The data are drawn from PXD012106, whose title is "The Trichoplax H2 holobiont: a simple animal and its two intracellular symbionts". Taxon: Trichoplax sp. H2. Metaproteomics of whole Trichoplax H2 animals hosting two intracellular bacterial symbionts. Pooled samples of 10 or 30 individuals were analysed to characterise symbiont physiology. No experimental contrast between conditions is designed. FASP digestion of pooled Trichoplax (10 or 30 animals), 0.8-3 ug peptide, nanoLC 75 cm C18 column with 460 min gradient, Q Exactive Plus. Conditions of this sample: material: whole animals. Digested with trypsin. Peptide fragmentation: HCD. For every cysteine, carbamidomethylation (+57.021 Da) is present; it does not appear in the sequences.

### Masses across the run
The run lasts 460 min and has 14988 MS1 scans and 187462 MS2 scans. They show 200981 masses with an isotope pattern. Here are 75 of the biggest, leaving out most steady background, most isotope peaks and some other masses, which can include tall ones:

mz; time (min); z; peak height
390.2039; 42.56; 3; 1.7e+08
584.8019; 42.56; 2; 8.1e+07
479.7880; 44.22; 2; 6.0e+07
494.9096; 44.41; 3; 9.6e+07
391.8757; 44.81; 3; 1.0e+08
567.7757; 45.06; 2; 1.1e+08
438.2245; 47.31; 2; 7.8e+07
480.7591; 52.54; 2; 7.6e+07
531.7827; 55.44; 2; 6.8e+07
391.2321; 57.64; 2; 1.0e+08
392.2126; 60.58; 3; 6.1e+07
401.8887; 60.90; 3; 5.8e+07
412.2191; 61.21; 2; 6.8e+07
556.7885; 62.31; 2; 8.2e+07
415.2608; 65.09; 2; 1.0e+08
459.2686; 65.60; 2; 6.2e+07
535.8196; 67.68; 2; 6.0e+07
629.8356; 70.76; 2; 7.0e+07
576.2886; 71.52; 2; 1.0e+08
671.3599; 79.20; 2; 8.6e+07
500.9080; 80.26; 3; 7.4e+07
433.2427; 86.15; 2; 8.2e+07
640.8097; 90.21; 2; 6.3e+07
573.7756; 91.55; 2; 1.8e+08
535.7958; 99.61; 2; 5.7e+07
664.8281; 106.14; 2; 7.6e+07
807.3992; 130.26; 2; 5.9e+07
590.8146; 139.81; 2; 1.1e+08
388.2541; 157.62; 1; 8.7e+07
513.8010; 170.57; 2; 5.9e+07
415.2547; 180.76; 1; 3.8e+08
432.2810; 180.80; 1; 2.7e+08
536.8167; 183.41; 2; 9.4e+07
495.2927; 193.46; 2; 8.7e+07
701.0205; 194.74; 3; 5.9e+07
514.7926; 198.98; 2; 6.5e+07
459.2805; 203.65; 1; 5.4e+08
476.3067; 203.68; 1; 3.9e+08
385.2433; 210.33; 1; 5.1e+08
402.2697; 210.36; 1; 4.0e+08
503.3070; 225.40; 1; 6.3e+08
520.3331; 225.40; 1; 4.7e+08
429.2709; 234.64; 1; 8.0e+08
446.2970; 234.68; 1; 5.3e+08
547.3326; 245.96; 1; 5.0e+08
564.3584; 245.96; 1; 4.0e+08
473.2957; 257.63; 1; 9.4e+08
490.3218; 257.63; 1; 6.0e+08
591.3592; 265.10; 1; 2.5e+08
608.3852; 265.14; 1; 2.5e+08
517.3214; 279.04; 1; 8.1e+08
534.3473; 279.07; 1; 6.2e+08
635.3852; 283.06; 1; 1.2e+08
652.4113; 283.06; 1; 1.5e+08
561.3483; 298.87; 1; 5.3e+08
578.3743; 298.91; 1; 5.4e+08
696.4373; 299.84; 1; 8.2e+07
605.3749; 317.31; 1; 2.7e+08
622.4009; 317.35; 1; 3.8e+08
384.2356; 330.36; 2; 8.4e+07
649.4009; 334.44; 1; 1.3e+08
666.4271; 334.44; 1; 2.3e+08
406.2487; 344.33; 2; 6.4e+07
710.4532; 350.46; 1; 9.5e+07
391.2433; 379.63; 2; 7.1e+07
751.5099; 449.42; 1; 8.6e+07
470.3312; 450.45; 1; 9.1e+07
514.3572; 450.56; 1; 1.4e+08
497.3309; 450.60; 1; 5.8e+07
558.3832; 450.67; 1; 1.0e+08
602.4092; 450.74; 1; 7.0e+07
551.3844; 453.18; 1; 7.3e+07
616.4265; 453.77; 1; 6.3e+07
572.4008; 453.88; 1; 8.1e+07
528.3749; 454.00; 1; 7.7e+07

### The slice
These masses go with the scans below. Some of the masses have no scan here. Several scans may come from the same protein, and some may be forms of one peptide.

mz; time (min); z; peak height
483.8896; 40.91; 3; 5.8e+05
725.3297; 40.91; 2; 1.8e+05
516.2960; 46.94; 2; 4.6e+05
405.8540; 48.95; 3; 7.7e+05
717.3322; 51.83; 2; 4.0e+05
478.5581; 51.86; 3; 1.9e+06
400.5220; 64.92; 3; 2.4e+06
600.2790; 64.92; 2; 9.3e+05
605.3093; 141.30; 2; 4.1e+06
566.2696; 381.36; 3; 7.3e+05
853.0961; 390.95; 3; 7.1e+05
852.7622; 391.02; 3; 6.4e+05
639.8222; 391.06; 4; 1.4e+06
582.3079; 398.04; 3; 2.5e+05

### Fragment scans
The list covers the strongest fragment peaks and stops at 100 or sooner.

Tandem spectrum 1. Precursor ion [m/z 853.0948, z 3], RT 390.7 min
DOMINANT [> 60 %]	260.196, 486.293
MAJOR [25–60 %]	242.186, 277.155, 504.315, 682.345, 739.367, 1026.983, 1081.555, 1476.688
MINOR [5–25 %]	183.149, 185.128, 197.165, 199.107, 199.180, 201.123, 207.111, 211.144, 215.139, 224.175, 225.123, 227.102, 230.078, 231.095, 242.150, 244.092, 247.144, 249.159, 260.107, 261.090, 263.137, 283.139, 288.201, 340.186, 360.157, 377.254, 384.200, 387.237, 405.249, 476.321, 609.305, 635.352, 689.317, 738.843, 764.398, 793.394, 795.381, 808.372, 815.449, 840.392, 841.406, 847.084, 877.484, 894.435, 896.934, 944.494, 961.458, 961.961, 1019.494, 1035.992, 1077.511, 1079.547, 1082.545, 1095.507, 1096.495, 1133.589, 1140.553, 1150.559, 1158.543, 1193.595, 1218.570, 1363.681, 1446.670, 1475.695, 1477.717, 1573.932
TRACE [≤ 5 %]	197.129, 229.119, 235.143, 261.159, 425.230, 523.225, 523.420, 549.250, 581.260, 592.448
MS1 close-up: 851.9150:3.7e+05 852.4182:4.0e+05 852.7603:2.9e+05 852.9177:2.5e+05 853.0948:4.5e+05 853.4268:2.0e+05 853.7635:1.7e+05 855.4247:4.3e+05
Candidate: KLYVMEISDNPGQHESLEPELK at M+1 (0.99)
Source protein: Peptidase M14 domain-containing protein (TRIADDRAFT_35864, B3RVR7, Trichoplax adhaerens)
Fragment assignments:
199.107	int(EP-CO)
201.123	int(IS)
224.175	b2-H2O
227.102	int(EP)
230.078	int(DN)
235.143	int(YV-CO)
242.186	b2
249.159	int(LY-CO)
260.196	y2
261.090	int(ME)
263.137	int(YV)
277.155	int(LY)
283.139	int(PGQ)
340.186	int(LEP)
360.157	int(VME)
377.254	a3
387.237	b3-H2O
405.249	b3
476.321	a4
486.293	y4
504.315	b4
635.352	b5
682.345	y12++
739.367	y13++
764.398	b6
815.449	y7
840.392	y15++
847.084	parent-NH3+++
877.484	b7
896.934	y16++
944.494	y8
961.458	y17++
961.961	y17++ iso1
1026.983	y18++
1035.992	b18++
1079.547	b9
1081.555	y9
1193.595	b10
1363.681	y12
1475.695	b13
1476.688	b13 iso1
1477.717	y13

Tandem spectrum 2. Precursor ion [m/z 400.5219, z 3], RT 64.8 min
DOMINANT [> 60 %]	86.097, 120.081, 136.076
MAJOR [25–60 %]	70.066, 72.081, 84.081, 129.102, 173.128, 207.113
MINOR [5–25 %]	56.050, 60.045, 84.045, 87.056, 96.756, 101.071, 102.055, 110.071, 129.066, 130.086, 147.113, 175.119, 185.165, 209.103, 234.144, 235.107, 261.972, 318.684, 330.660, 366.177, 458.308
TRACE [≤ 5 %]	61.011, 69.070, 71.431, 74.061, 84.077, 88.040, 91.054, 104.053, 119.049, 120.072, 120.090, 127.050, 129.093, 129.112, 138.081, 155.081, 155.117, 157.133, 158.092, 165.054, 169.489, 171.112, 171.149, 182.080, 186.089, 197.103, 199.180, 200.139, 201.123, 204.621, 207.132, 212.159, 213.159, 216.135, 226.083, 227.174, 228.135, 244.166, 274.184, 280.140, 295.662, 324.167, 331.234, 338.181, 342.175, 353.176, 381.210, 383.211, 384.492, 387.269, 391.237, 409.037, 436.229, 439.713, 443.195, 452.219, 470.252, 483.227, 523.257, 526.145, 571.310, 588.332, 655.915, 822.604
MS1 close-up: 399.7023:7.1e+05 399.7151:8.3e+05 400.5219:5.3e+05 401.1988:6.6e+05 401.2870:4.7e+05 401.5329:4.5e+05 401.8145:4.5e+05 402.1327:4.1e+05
Candidate: AYSFAHASMSK (0.99)
Source protein: Peptidase M14 domain-containing protein (TRIADDRAFT_35864, B3RVR7, Trichoplax adhaerens)
Fragment assignments:
60.045	imm S
74.061	y1++
84.081	imm K-NH3
104.053	imm M
110.071	imm H
120.081	imm F
129.102	y1-H2O
130.086	y1-NH3
136.076	imm Y
147.113	y1
207.113	a2
209.103	int(AH)
216.135	y2-H2O
234.144	y2
235.107	b2
280.140	int(AHA)
330.660	y6++
366.177	y7++
439.713	y8++
452.219	y4
483.227	y9++
523.257	y5

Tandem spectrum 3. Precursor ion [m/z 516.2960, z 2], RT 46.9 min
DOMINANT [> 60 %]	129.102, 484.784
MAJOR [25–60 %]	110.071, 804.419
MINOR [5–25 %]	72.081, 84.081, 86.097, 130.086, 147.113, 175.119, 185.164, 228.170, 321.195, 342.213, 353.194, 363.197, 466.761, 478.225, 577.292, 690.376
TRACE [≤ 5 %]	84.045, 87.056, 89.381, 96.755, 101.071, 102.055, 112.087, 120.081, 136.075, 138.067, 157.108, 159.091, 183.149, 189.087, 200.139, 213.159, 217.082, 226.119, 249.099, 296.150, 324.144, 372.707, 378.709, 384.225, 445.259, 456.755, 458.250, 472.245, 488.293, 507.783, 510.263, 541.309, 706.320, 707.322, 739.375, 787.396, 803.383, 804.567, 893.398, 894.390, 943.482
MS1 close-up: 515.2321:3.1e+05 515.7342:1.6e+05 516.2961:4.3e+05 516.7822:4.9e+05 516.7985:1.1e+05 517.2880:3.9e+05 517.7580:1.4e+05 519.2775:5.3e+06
Candidate: VKNLVDSTR (0.99)
Source protein: Peptidase M14 domain-containing protein (TRIADDRAFT_35864, B3RVR7, Trichoplax adhaerens)
Fragment assignments:
72.081	imm V
84.081	imm K-NH3
86.097	imm L/I
87.056	imm N
112.087	imm R-NH3
157.108	y1-H2O
175.119	y1
228.170	b2
342.213	b3
363.197	y3
458.250	y8-NH3++
466.761	y8++
478.225	y4
507.783	parent-NH3++
577.292	y5
690.376	y6
787.396	y7-NH3
804.419	y7

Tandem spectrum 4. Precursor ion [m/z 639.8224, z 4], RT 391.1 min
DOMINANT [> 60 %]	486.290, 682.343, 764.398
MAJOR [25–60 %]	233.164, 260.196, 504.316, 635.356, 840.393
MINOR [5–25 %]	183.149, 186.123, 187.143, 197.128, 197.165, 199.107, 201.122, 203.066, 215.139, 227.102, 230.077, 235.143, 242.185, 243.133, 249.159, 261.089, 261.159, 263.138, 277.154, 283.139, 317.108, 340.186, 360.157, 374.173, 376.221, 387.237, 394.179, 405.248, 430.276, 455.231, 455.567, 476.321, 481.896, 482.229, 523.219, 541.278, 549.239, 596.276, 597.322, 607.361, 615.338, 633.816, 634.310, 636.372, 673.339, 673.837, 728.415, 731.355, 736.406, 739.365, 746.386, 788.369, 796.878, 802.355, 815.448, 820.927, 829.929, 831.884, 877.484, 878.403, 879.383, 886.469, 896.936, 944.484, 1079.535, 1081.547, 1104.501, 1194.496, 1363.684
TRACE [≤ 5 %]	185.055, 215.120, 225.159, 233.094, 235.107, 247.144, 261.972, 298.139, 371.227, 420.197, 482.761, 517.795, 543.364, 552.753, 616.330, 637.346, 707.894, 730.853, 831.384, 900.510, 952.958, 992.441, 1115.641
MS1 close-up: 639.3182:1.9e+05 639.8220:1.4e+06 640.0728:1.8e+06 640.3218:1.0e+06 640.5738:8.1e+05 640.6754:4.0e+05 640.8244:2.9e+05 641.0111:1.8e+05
Candidate: KLYVMEISDNPGQHESLEPELK (0.99)
Source protein: Peptidase M14 domain-containing protein (TRIADDRAFT_35864, B3RVR7, Trichoplax adhaerens)
Fragment assignments:
185.055	int(SD-H2O)
199.107	int(EP-CO)
201.122	int(IS)
203.066	int(SD)
215.139	int(EI-CO)
225.159	b2-NH3
227.102	int(EP)
230.077	int(DN)
233.094	int(ME-CO)
235.143	int(YV-CO)
242.185	b2
243.133	int(EI)
249.159	int(LY-CO)
260.196	y2
261.089	int(ME)
263.138	int(YV)
277.154	int(LY)
283.139	int(PGQ)
317.108	int(SDN)
340.186	int(LEP)
360.157	int(VME)
371.227	y3-H2O
374.173	int(MEI)
376.221	int(LYV)
387.237	b3-H2O
394.179	int(YVM)
405.248	b3
420.197	int(PGQH)
455.231	y12+++
455.567	y12+++ iso1
476.321	a4
482.761	b8++
486.290	y4
504.316	b4
523.219	int(YVME)
541.278	y9++
549.239	int(PGQHE)
597.322	y5-H2O
607.361	a5
615.338	y5
633.816	y11++
635.356	b5
673.339	y12-H2O++
673.837	y12-NH3++
682.343	y12++
728.415	y6
730.853	y13-NH3++
731.355	y13-NH3++ iso1
736.406	a6
739.365	y13++
746.386	b6-H2O
764.398	b6
788.369	y14-NH3++
796.878	y14++
815.448	y7
831.384	y15-H2O++
831.884	y15-NH3++
840.393	y15++
877.484	b7
896.936	y16++
944.484	y8
1079.535	b9
1081.547	y9
1363.684	y12

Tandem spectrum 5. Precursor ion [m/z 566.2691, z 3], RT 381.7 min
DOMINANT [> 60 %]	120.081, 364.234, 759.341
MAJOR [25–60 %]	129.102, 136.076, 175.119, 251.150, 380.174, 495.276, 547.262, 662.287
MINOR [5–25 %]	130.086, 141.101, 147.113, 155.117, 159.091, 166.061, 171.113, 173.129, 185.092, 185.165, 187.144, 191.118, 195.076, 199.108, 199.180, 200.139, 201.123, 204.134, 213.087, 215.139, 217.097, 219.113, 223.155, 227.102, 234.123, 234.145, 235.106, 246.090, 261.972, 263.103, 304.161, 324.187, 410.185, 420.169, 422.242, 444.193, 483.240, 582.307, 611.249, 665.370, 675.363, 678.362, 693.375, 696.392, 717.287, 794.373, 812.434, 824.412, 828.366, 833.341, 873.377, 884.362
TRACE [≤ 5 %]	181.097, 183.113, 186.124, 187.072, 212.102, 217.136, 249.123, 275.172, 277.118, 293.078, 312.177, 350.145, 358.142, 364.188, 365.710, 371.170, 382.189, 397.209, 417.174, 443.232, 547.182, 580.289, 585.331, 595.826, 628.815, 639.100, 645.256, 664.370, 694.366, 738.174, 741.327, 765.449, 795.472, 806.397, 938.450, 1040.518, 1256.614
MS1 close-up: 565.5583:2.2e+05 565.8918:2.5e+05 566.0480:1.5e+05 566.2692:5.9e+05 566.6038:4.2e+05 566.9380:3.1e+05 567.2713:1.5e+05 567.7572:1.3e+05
Candidate: LHIMPTMNPDGWER (0.99)
Source protein: Peptidase M14 domain-containing protein (TRIADDRAFT_35864, B3RVR7, Trichoplax adhaerens)
Fragment assignments:
159.091	imm W
171.113	int(PT-CO)
175.119	y1
181.097	int(PT-H2O)
185.092	int(PD-CO)
199.108	int(PT)
212.102	int(NP)
213.087	int(PD)
223.155	a2
246.090	int(MN)
251.150	b2
304.161	y2
364.234	b3
371.170	y6-H2O++
380.174	y6++
382.189	int(HIM)
443.232	int(IMPT)
444.193	int(PTMN)
495.276	b4
547.262	y4
645.256	y5-NH3
662.287	y5
675.363	b6-H2O
693.375	b6
741.327	y6-H2O
759.341	y6
806.397	b7-H2O
824.412	b7
873.377	y7
938.450	b8

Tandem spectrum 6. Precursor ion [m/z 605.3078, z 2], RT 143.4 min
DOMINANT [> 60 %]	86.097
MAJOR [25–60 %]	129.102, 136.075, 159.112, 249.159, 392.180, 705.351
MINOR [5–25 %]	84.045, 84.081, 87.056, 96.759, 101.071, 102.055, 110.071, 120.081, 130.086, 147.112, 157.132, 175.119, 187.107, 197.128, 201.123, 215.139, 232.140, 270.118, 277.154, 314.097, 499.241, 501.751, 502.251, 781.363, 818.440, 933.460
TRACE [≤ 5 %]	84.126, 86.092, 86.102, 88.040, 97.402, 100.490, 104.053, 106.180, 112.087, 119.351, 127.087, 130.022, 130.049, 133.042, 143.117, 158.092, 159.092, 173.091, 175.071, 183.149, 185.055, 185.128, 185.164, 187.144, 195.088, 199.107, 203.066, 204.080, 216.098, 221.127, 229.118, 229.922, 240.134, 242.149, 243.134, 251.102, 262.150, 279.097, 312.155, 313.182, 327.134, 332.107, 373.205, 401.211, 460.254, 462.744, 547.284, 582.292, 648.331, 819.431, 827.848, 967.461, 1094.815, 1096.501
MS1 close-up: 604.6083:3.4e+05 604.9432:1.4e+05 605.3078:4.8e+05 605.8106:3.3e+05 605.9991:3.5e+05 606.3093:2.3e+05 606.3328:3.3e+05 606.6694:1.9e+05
Candidate: LYDIGTSVEGR (0.99)
Source protein: Peptidase M14 domain-containing protein (TRIADDRAFT_35864, B3RVR7, Trichoplax adhaerens)
Fragment assignments:
84.045	imm E-H2O
86.097	imm L/I
88.040	imm D
102.055	imm E
112.087	imm R-NH3
136.075	imm Y
158.092	y1-NH3
159.112	int(SV-CO)
175.119	y1
187.107	int(SV)
201.123	int(DI-CO)
229.118	int(DI)
232.140	y2
249.159	a2
251.102	int(YD-CO)
277.154	b2
279.097	int(YD)
392.180	b3
401.211	y8-NH3++
460.254	y4
547.284	y5
648.331	y6
705.351	y7
818.440	y8
933.460	y9

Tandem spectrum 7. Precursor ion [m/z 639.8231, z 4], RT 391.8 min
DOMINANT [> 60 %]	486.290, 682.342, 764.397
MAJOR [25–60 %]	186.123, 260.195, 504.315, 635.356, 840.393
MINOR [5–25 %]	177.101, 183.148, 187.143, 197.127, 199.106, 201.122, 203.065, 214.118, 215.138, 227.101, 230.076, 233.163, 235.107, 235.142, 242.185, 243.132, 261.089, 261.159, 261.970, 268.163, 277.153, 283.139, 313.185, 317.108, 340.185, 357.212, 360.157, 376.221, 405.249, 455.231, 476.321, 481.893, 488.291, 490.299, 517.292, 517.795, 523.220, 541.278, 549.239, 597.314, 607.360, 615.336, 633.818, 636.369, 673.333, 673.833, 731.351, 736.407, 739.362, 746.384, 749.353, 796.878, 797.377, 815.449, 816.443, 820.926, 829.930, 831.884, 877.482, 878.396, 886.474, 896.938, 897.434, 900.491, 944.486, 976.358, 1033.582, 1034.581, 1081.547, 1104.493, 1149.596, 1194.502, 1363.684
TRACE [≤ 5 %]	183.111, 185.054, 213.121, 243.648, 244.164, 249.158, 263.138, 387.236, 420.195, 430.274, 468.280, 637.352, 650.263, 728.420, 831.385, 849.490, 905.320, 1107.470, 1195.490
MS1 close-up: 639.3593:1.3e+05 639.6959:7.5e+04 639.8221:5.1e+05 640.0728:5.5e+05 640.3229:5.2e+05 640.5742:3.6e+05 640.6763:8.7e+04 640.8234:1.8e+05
Same precursor as scan 4. Shared peaks include scan 4's y11++, y12, y12++, y12+++, y13++, y14++, y15++ and y16++.
Candidate: KLYVMEISDNPGQHESLEPELK (0.99)
Source protein: Peptidase M14 domain-containing protein (TRIADDRAFT_35864, B3RVR7, Trichoplax adhaerens)
Fragment assignments:
183.111	int(IS-H2O)
185.054	int(SD-H2O)
199.106	int(EP-CO)
201.122	int(IS)
203.065	int(SD)
215.138	int(EI-CO)
227.101	int(EP)
230.076	int(DN)
235.142	int(YV-CO)
242.185	b2
243.132	int(EI)
243.648	y4++
249.158	int(LY-CO)
260.195	y2
261.089	int(ME)
263.138	int(YV)
277.153	int(LY)
283.139	int(PGQ)
317.108	int(SDN)
340.185	int(LEP)
360.157	int(VME)
376.221	int(LYV)
387.236	b3-H2O
405.249	b3
420.195	int(PGQH)
455.231	y12+++
468.280	y4-H2O
476.321	a4
486.290	y4
504.315	b4
523.220	int(YVME)
541.278	y9++
549.239	int(PGQHE)
597.314	y5-H2O
607.360	a5
615.336	y5
633.818	y11++
635.356	b5
673.333	y12-H2O++
673.833	y12-NH3++
682.342	y12++
728.420	y6
736.407	a6
739.362	y13++
746.384	b6-H2O
764.397	b6
796.878	y14++
797.377	y14++ iso1
815.449	y7
831.385	y15-H2O++
831.884	y15-NH3++
840.393	y15++
849.490	a7
877.482	b7
896.938	y16++
897.434	y16++ iso1
944.486	y8
1081.547	y9
1363.684	y12

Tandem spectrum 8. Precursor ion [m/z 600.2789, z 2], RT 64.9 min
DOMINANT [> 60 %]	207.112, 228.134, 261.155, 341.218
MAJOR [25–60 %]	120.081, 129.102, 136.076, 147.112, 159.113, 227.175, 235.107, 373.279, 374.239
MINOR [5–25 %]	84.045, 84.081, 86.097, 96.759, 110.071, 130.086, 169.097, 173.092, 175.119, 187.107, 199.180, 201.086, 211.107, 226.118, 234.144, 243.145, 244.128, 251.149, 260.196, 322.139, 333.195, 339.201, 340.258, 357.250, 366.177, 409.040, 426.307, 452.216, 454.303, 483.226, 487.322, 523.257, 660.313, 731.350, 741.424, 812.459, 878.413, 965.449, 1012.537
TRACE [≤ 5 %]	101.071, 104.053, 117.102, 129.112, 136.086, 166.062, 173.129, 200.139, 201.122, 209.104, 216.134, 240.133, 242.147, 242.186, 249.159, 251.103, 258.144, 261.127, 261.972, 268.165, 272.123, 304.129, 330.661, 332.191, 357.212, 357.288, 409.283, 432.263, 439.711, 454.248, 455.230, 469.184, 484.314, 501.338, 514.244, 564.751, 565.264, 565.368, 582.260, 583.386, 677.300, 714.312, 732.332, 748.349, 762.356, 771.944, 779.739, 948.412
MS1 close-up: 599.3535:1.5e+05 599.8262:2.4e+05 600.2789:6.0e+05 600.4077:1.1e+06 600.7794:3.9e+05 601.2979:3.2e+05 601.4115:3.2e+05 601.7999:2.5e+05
Same neutral mass as scan 2, in a different charge state and at about the same time. The peaks in common include that scan's y1, y2, y4, y5, y6++, y7++, y8++ and y9++.
Candidate: AYSFAHASMSK (0.99)
Source protein: Peptidase M14 domain-containing protein (TRIADDRAFT_35864, B3RVR7, Trichoplax adhaerens)
Fragment assignments:
84.081	imm K-NH3
104.053	imm M
110.071	imm H
120.081	imm F
129.102	y1-H2O
130.086	y1-NH3
136.076	imm Y
147.112	y1
207.112	a2
216.134	y2-H2O
234.144	y2
235.107	b2
304.129	b3-H2O
322.139	b3
330.661	y6++
366.177	y7++
439.711	y8++
452.216	y4
483.226	y9++
523.257	y5
660.313	y6
677.300	b6
731.350	y7
748.349	b7
878.413	y8
948.412	b9-H2O
965.449	y9
Apparently also in the isolation window: SVAENGNAVPLK [z=2] - b2 187.107, b3 258.144, y2 260.196, y3 357.250, y8 812.459, y10 1012.537

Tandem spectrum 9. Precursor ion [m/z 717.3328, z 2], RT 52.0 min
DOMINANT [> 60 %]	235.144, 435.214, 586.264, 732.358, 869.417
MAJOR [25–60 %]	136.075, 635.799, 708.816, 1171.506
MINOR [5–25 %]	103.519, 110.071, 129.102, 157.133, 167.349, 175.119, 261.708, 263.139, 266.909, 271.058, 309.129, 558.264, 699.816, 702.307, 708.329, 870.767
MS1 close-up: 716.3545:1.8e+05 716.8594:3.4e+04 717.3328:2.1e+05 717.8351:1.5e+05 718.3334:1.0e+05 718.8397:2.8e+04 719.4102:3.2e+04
Candidate: YVGNMHGNEVTGR (0.90)
Source protein: Peptidase M14 domain-containing protein (TRIADDRAFT_35864, B3RVR7, Trichoplax adhaerens)
Fragment assignments:
110.071	imm H
136.075	imm Y
175.119	y1
235.144	a2
263.139	b2
309.129	int(HGN)
435.214	y8++
586.264	y11++
635.799	y12++
702.307	b6
708.329	parent-H2O++
708.816	parent-NH3++
732.358	y7
869.417	y8
1171.506	y11

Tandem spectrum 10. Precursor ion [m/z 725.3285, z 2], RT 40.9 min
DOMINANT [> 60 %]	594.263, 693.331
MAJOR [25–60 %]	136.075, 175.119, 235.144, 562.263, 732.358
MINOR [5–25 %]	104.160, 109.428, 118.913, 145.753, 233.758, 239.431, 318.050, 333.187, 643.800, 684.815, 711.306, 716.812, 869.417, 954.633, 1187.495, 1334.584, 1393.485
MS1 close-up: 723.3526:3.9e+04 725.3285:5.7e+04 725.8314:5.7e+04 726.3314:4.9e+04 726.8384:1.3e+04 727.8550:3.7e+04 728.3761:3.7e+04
Compared with scan 9, the neutral mass is about 15.99 Da heavier. Recurring here: scan 9's y1, y7 and y8. Shifted by that mass, divided by the ion's charge: that scan's y11++ to 594.263, y12++ to 643.800.
Candidate: YVGNM(ox)HGNEVTGR (0.99)
Source protein: Peptidase M14 domain-containing protein (TRIADDRAFT_35864, B3RVR7, Trichoplax adhaerens)
Fragment assignments:
136.075	imm Y
175.119	y1
235.144	a2
333.187	y3
562.263	y11-CH4SO++
594.263	y11++
643.800	y12++
693.331	parent-CH4SO++
716.812	parent-NH3++
732.358	y7
869.417	y8

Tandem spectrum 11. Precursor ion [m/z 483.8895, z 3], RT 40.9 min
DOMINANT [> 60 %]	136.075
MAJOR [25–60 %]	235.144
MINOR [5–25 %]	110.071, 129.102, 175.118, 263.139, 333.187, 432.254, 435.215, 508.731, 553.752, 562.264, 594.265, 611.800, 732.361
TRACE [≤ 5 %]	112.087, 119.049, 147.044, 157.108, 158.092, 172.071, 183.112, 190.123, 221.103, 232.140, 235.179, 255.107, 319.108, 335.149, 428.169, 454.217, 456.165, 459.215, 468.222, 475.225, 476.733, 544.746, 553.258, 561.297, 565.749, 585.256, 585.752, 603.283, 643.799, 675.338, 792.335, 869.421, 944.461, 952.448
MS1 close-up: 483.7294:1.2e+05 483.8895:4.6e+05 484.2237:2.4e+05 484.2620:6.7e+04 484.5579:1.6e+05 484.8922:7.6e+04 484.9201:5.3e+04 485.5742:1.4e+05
The same neutral mass as scan 10, in a different charge state and at about the same time. The peaks in common include scan 10's y1, y3, y7, y8, y11++ and y12++.
Candidate: YVGNM(ox)HGNEVTGR (0.99)
Source protein: Peptidase M14 domain-containing protein (TRIADDRAFT_35864, B3RVR7, Trichoplax adhaerens)
Fragment assignments:
110.071	imm H
112.087	imm R-NH3
136.075	imm Y
157.108	y1-H2O
158.092	y1-NH3
172.071	int(GN)
175.118	y1
232.140	y2
235.144	a2
263.139	b2
319.108	int(GNM(ox))
333.187	y3
432.254	y4
435.215	y8++
456.165	int(GNM(ox)H)
476.733	y9-CH4SO++
508.731	y9++
561.297	y5
562.264	y11-CH4SO++
565.749	y10++
585.256	y11-H2O++
585.752	y11-NH3++
594.265	y11++
611.800	y12-CH4SO++
643.799	y12++
675.338	y6
732.361	y7
869.421	y8

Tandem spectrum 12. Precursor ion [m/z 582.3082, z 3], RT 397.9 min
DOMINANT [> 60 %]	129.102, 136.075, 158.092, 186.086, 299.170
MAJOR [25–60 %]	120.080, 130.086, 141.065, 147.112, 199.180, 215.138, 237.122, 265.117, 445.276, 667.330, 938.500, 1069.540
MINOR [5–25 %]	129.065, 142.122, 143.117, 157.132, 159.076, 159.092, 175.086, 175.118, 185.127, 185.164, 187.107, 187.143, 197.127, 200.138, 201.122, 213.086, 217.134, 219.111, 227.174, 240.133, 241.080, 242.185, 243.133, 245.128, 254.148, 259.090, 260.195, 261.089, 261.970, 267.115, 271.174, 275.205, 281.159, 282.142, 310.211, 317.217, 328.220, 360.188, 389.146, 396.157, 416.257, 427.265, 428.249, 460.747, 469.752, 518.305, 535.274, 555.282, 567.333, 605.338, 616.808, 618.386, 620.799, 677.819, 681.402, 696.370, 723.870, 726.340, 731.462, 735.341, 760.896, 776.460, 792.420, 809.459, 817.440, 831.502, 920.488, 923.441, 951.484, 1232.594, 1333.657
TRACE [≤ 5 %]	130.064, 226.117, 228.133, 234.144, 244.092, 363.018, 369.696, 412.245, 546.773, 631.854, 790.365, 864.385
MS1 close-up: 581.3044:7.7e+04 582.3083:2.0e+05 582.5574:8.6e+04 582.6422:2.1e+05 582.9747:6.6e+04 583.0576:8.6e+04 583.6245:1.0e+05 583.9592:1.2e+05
Candidate: NALLTYMEQVHQGIK (0.99)
Source protein: Peptidase M14 domain-containing protein (TRIADDRAFT_35864, B3RVR7, Trichoplax adhaerens)
Fragment assignments:
129.102	y1-H2O
130.086	y1-NH3
136.075	imm Y
147.112	y1
157.132	int(AL-CO)
158.092	a2
185.127	int(AL)
186.086	b2
187.143	int(LT-CO)
197.127	int(LT-H2O)
199.180	int(LL-CO)
200.138	int(QV-CO)
215.138	int(LT)
227.174	int(LL)
228.133	int(QV)
237.122	int(TY-CO)
242.185	y2-H2O
260.195	y2
261.089	int(ME)
265.117	int(TY)
271.174	a3
281.159	b3-H2O
282.142	b3-NH3
299.170	b3
310.211	int(LLT-H2O)
317.217	y3
328.220	int(LLT)
389.146	int(MEQ)
396.157	int(TYM)
427.265	y4-H2O
428.249	y4-NH3
445.276	y4
460.747	y8-H2O++
469.752	y8++
535.274	y9++
616.808	y10++
667.330	y11++
681.402	y6
723.870	y12++
809.459	y7
920.488	y8-H2O
938.500	y8
1069.540	y9
1232.594	y10
1333.657	y11

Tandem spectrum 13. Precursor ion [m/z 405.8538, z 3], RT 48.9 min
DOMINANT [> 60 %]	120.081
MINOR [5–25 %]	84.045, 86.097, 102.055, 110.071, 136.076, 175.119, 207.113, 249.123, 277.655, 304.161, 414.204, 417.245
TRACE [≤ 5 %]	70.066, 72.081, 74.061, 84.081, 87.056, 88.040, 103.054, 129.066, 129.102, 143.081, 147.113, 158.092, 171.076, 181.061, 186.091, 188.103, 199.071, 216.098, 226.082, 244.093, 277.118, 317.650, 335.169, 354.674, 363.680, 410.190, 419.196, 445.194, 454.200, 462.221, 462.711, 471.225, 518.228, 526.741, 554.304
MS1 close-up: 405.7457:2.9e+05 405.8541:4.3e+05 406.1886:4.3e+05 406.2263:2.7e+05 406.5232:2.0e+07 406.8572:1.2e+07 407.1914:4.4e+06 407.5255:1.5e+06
Candidate: AYSFAHASM(ox)SK (0.60) or none of these (0.40)
Source protein: Peptidase M14 domain-containing protein (TRIADDRAFT_35864, B3RVR7, Trichoplax adhaerens), if the peptide is right
Fragment assignments:
74.061	y1++
84.081	imm K-NH3
110.071	imm H
120.081	imm F
129.102	y1-H2O
136.076	imm Y
147.113	y1
207.113	a2

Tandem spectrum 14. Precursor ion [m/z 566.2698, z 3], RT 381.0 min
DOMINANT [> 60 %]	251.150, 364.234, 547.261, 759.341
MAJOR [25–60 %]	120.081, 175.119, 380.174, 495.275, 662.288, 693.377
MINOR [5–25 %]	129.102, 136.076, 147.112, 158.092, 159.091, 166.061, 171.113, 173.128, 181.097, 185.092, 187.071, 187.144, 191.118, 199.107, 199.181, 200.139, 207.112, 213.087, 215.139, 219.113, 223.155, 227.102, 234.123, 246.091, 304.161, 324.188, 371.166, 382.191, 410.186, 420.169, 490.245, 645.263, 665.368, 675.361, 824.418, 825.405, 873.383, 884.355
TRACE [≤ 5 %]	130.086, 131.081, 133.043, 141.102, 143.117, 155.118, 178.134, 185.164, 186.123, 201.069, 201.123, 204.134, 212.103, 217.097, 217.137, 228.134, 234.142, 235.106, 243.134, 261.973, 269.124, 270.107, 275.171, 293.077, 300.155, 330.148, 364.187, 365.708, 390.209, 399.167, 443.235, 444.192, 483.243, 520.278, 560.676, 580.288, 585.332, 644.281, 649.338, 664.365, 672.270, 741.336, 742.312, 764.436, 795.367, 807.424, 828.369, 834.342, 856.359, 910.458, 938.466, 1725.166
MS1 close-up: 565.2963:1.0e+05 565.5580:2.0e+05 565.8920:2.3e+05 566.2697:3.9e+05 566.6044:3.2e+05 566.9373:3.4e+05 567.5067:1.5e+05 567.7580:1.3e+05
Same precursor as scan 5. Recurring here: scan 5's b8, y1, y2, y4, y5, y6, y6++ and y7.
Candidate: LHIMPTMNPDGWER (0.99)
Source protein: Peptidase M14 domain-containing protein (TRIADDRAFT_35864, B3RVR7, Trichoplax adhaerens)
Fragment assignments:
158.092	y1-NH3
159.091	imm W
171.113	int(PT-CO)
175.119	y1
181.097	int(PT-H2O)
185.092	int(PD-CO)
199.107	int(PT)
212.103	int(NP)
213.087	int(PD)
223.155	a2
246.091	int(MN)
251.150	b2
270.107	int(PDG)
304.161	y2
330.148	int(MPT)
364.234	b3
371.166	y6-H2O++
380.174	y6++
382.191	int(HIM)
443.235	int(IMPT)
444.192	int(PTMN)
490.245	y3
495.275	b4
547.261	y4
644.281	y5-H2O
645.263	y5-NH3
662.288	y5
675.361	b6-H2O
693.377	b6
741.336	y6-H2O
742.312	y6-NH3
759.341	y6
824.418	b7
856.359	y7-NH3
873.383	y7
910.458	a8
938.466	b8

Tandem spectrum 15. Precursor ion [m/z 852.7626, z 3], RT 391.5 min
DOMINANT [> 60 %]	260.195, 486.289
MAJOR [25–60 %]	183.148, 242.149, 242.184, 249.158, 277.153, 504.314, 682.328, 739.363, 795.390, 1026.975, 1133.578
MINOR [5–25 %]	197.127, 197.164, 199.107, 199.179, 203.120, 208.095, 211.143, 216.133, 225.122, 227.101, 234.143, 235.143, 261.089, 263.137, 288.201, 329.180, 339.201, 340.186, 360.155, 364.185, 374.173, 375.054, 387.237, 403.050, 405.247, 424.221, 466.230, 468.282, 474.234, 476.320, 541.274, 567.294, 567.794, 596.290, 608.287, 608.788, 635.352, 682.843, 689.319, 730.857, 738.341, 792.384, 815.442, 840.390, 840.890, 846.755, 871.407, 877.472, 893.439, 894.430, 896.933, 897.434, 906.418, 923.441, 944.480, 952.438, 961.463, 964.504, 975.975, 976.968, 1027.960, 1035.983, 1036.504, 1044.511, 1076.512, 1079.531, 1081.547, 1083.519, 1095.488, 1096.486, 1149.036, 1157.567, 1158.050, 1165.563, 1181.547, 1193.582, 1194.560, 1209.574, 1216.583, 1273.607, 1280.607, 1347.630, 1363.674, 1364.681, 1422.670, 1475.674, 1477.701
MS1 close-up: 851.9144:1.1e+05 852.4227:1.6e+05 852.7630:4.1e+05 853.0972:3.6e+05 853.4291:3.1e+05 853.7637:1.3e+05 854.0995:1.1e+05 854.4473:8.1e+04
The same neutral mass as scan 7, in a different charge state and at about the same time. The peaks in common include scan 7's y7, y8, y9, y9++, y12, y13++, y15++ and y16++.
Candidate: KLYVMEISDNPGQHESLEPELK (0.99)
Source protein: Peptidase M14 domain-containing protein (TRIADDRAFT_35864, B3RVR7, Trichoplax adhaerens)
Fragment assignments:
242.184	b2
260.195	y2
340.186	int(LEP)
360.155	int(VME)
374.173	int(MEI)
387.237	b3-H2O
405.247	b3
468.282	y4-H2O
476.320	a4
486.289	y4
504.314	b4
541.274	y9++
596.290	y10-H2O++
635.352	b5
730.857	y13-NH3++
739.363	y13++
815.442	y7
840.390	y15++
840.890	y15++ iso1
846.755	parent-H2O+++
871.407	b15++
877.472	b7
896.933	y16++
897.434	y16++ iso1
906.418	b16-NH3++
944.480	y8
952.438	y17-H2O++
961.463	y17++
964.504	b8
1026.975	y18++
1035.983	b18++
1076.512	y19++
1079.531	b9
1081.547	y9
1149.036	b20++
1158.050	y20++
1193.582	b10
1273.607	b11-NH3
1347.630	b12
1363.674	y12
1364.681	y12 iso1
1477.701	y13

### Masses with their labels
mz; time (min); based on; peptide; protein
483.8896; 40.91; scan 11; YVGNM(ox)HGNEVTGR; Peptidase M14 domain-containing protein (B3RVR7)
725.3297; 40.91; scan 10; YVGNM(ox)HGNEVTGR; Peptidase M14 domain-containing protein (B3RVR7)
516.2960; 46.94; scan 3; VKNLVDSTR; Peptidase M14 domain-containing protein (B3RVR7)
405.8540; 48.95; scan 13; AYSFAHASM(ox)SK (uncertain); Peptidase M14 domain-containing protein (B3RVR7), if the peptide is right
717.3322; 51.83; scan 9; YVGNMHGNEVTGR; Peptidase M14 domain-containing protein (B3RVR7)
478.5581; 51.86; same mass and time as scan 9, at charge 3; YVGNMHGNEVTGR; Peptidase M14 domain-containing protein (B3RVR7)
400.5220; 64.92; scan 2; AYSFAHASMSK; Peptidase M14 domain-containing protein (B3RVR7)
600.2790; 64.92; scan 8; AYSFAHASMSK; Peptidase M14 domain-containing protein (B3RVR7)
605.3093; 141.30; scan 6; LYDIGTSVEGR; Peptidase M14 domain-containing protein (B3RVR7)
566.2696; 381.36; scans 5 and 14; LHIMPTMNPDGWER; Peptidase M14 domain-containing protein (B3RVR7)
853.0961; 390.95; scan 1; KLYVMEISDNPGQHESLEPELK at M+1; Peptidase M14 domain-containing protein (B3RVR7)
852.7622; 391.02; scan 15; KLYVMEISDNPGQHESLEPELK; Peptidase M14 domain-containing protein (B3RVR7)
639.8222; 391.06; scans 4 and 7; KLYVMEISDNPGQHESLEPELK; Peptidase M14 domain-containing protein (B3RVR7)
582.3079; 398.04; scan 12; NALLTYMEQVHQGIK; Peptidase M14 domain-containing protein (B3RVR7)

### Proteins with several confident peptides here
- Scans 1, 2, 3, 4, 5, 6, 7, 8, 9, 10, 11, 12, 14 and 15: 7 peptides of Peptidase M14 domain-containing protein (TRIADDRAFT_35864, B3RVR7, Trichoplax adhaerens). These scans cover residues 14-59, 79-101, 199-209 and 274-288 of its 384 residues. Scan 13 may belong here too.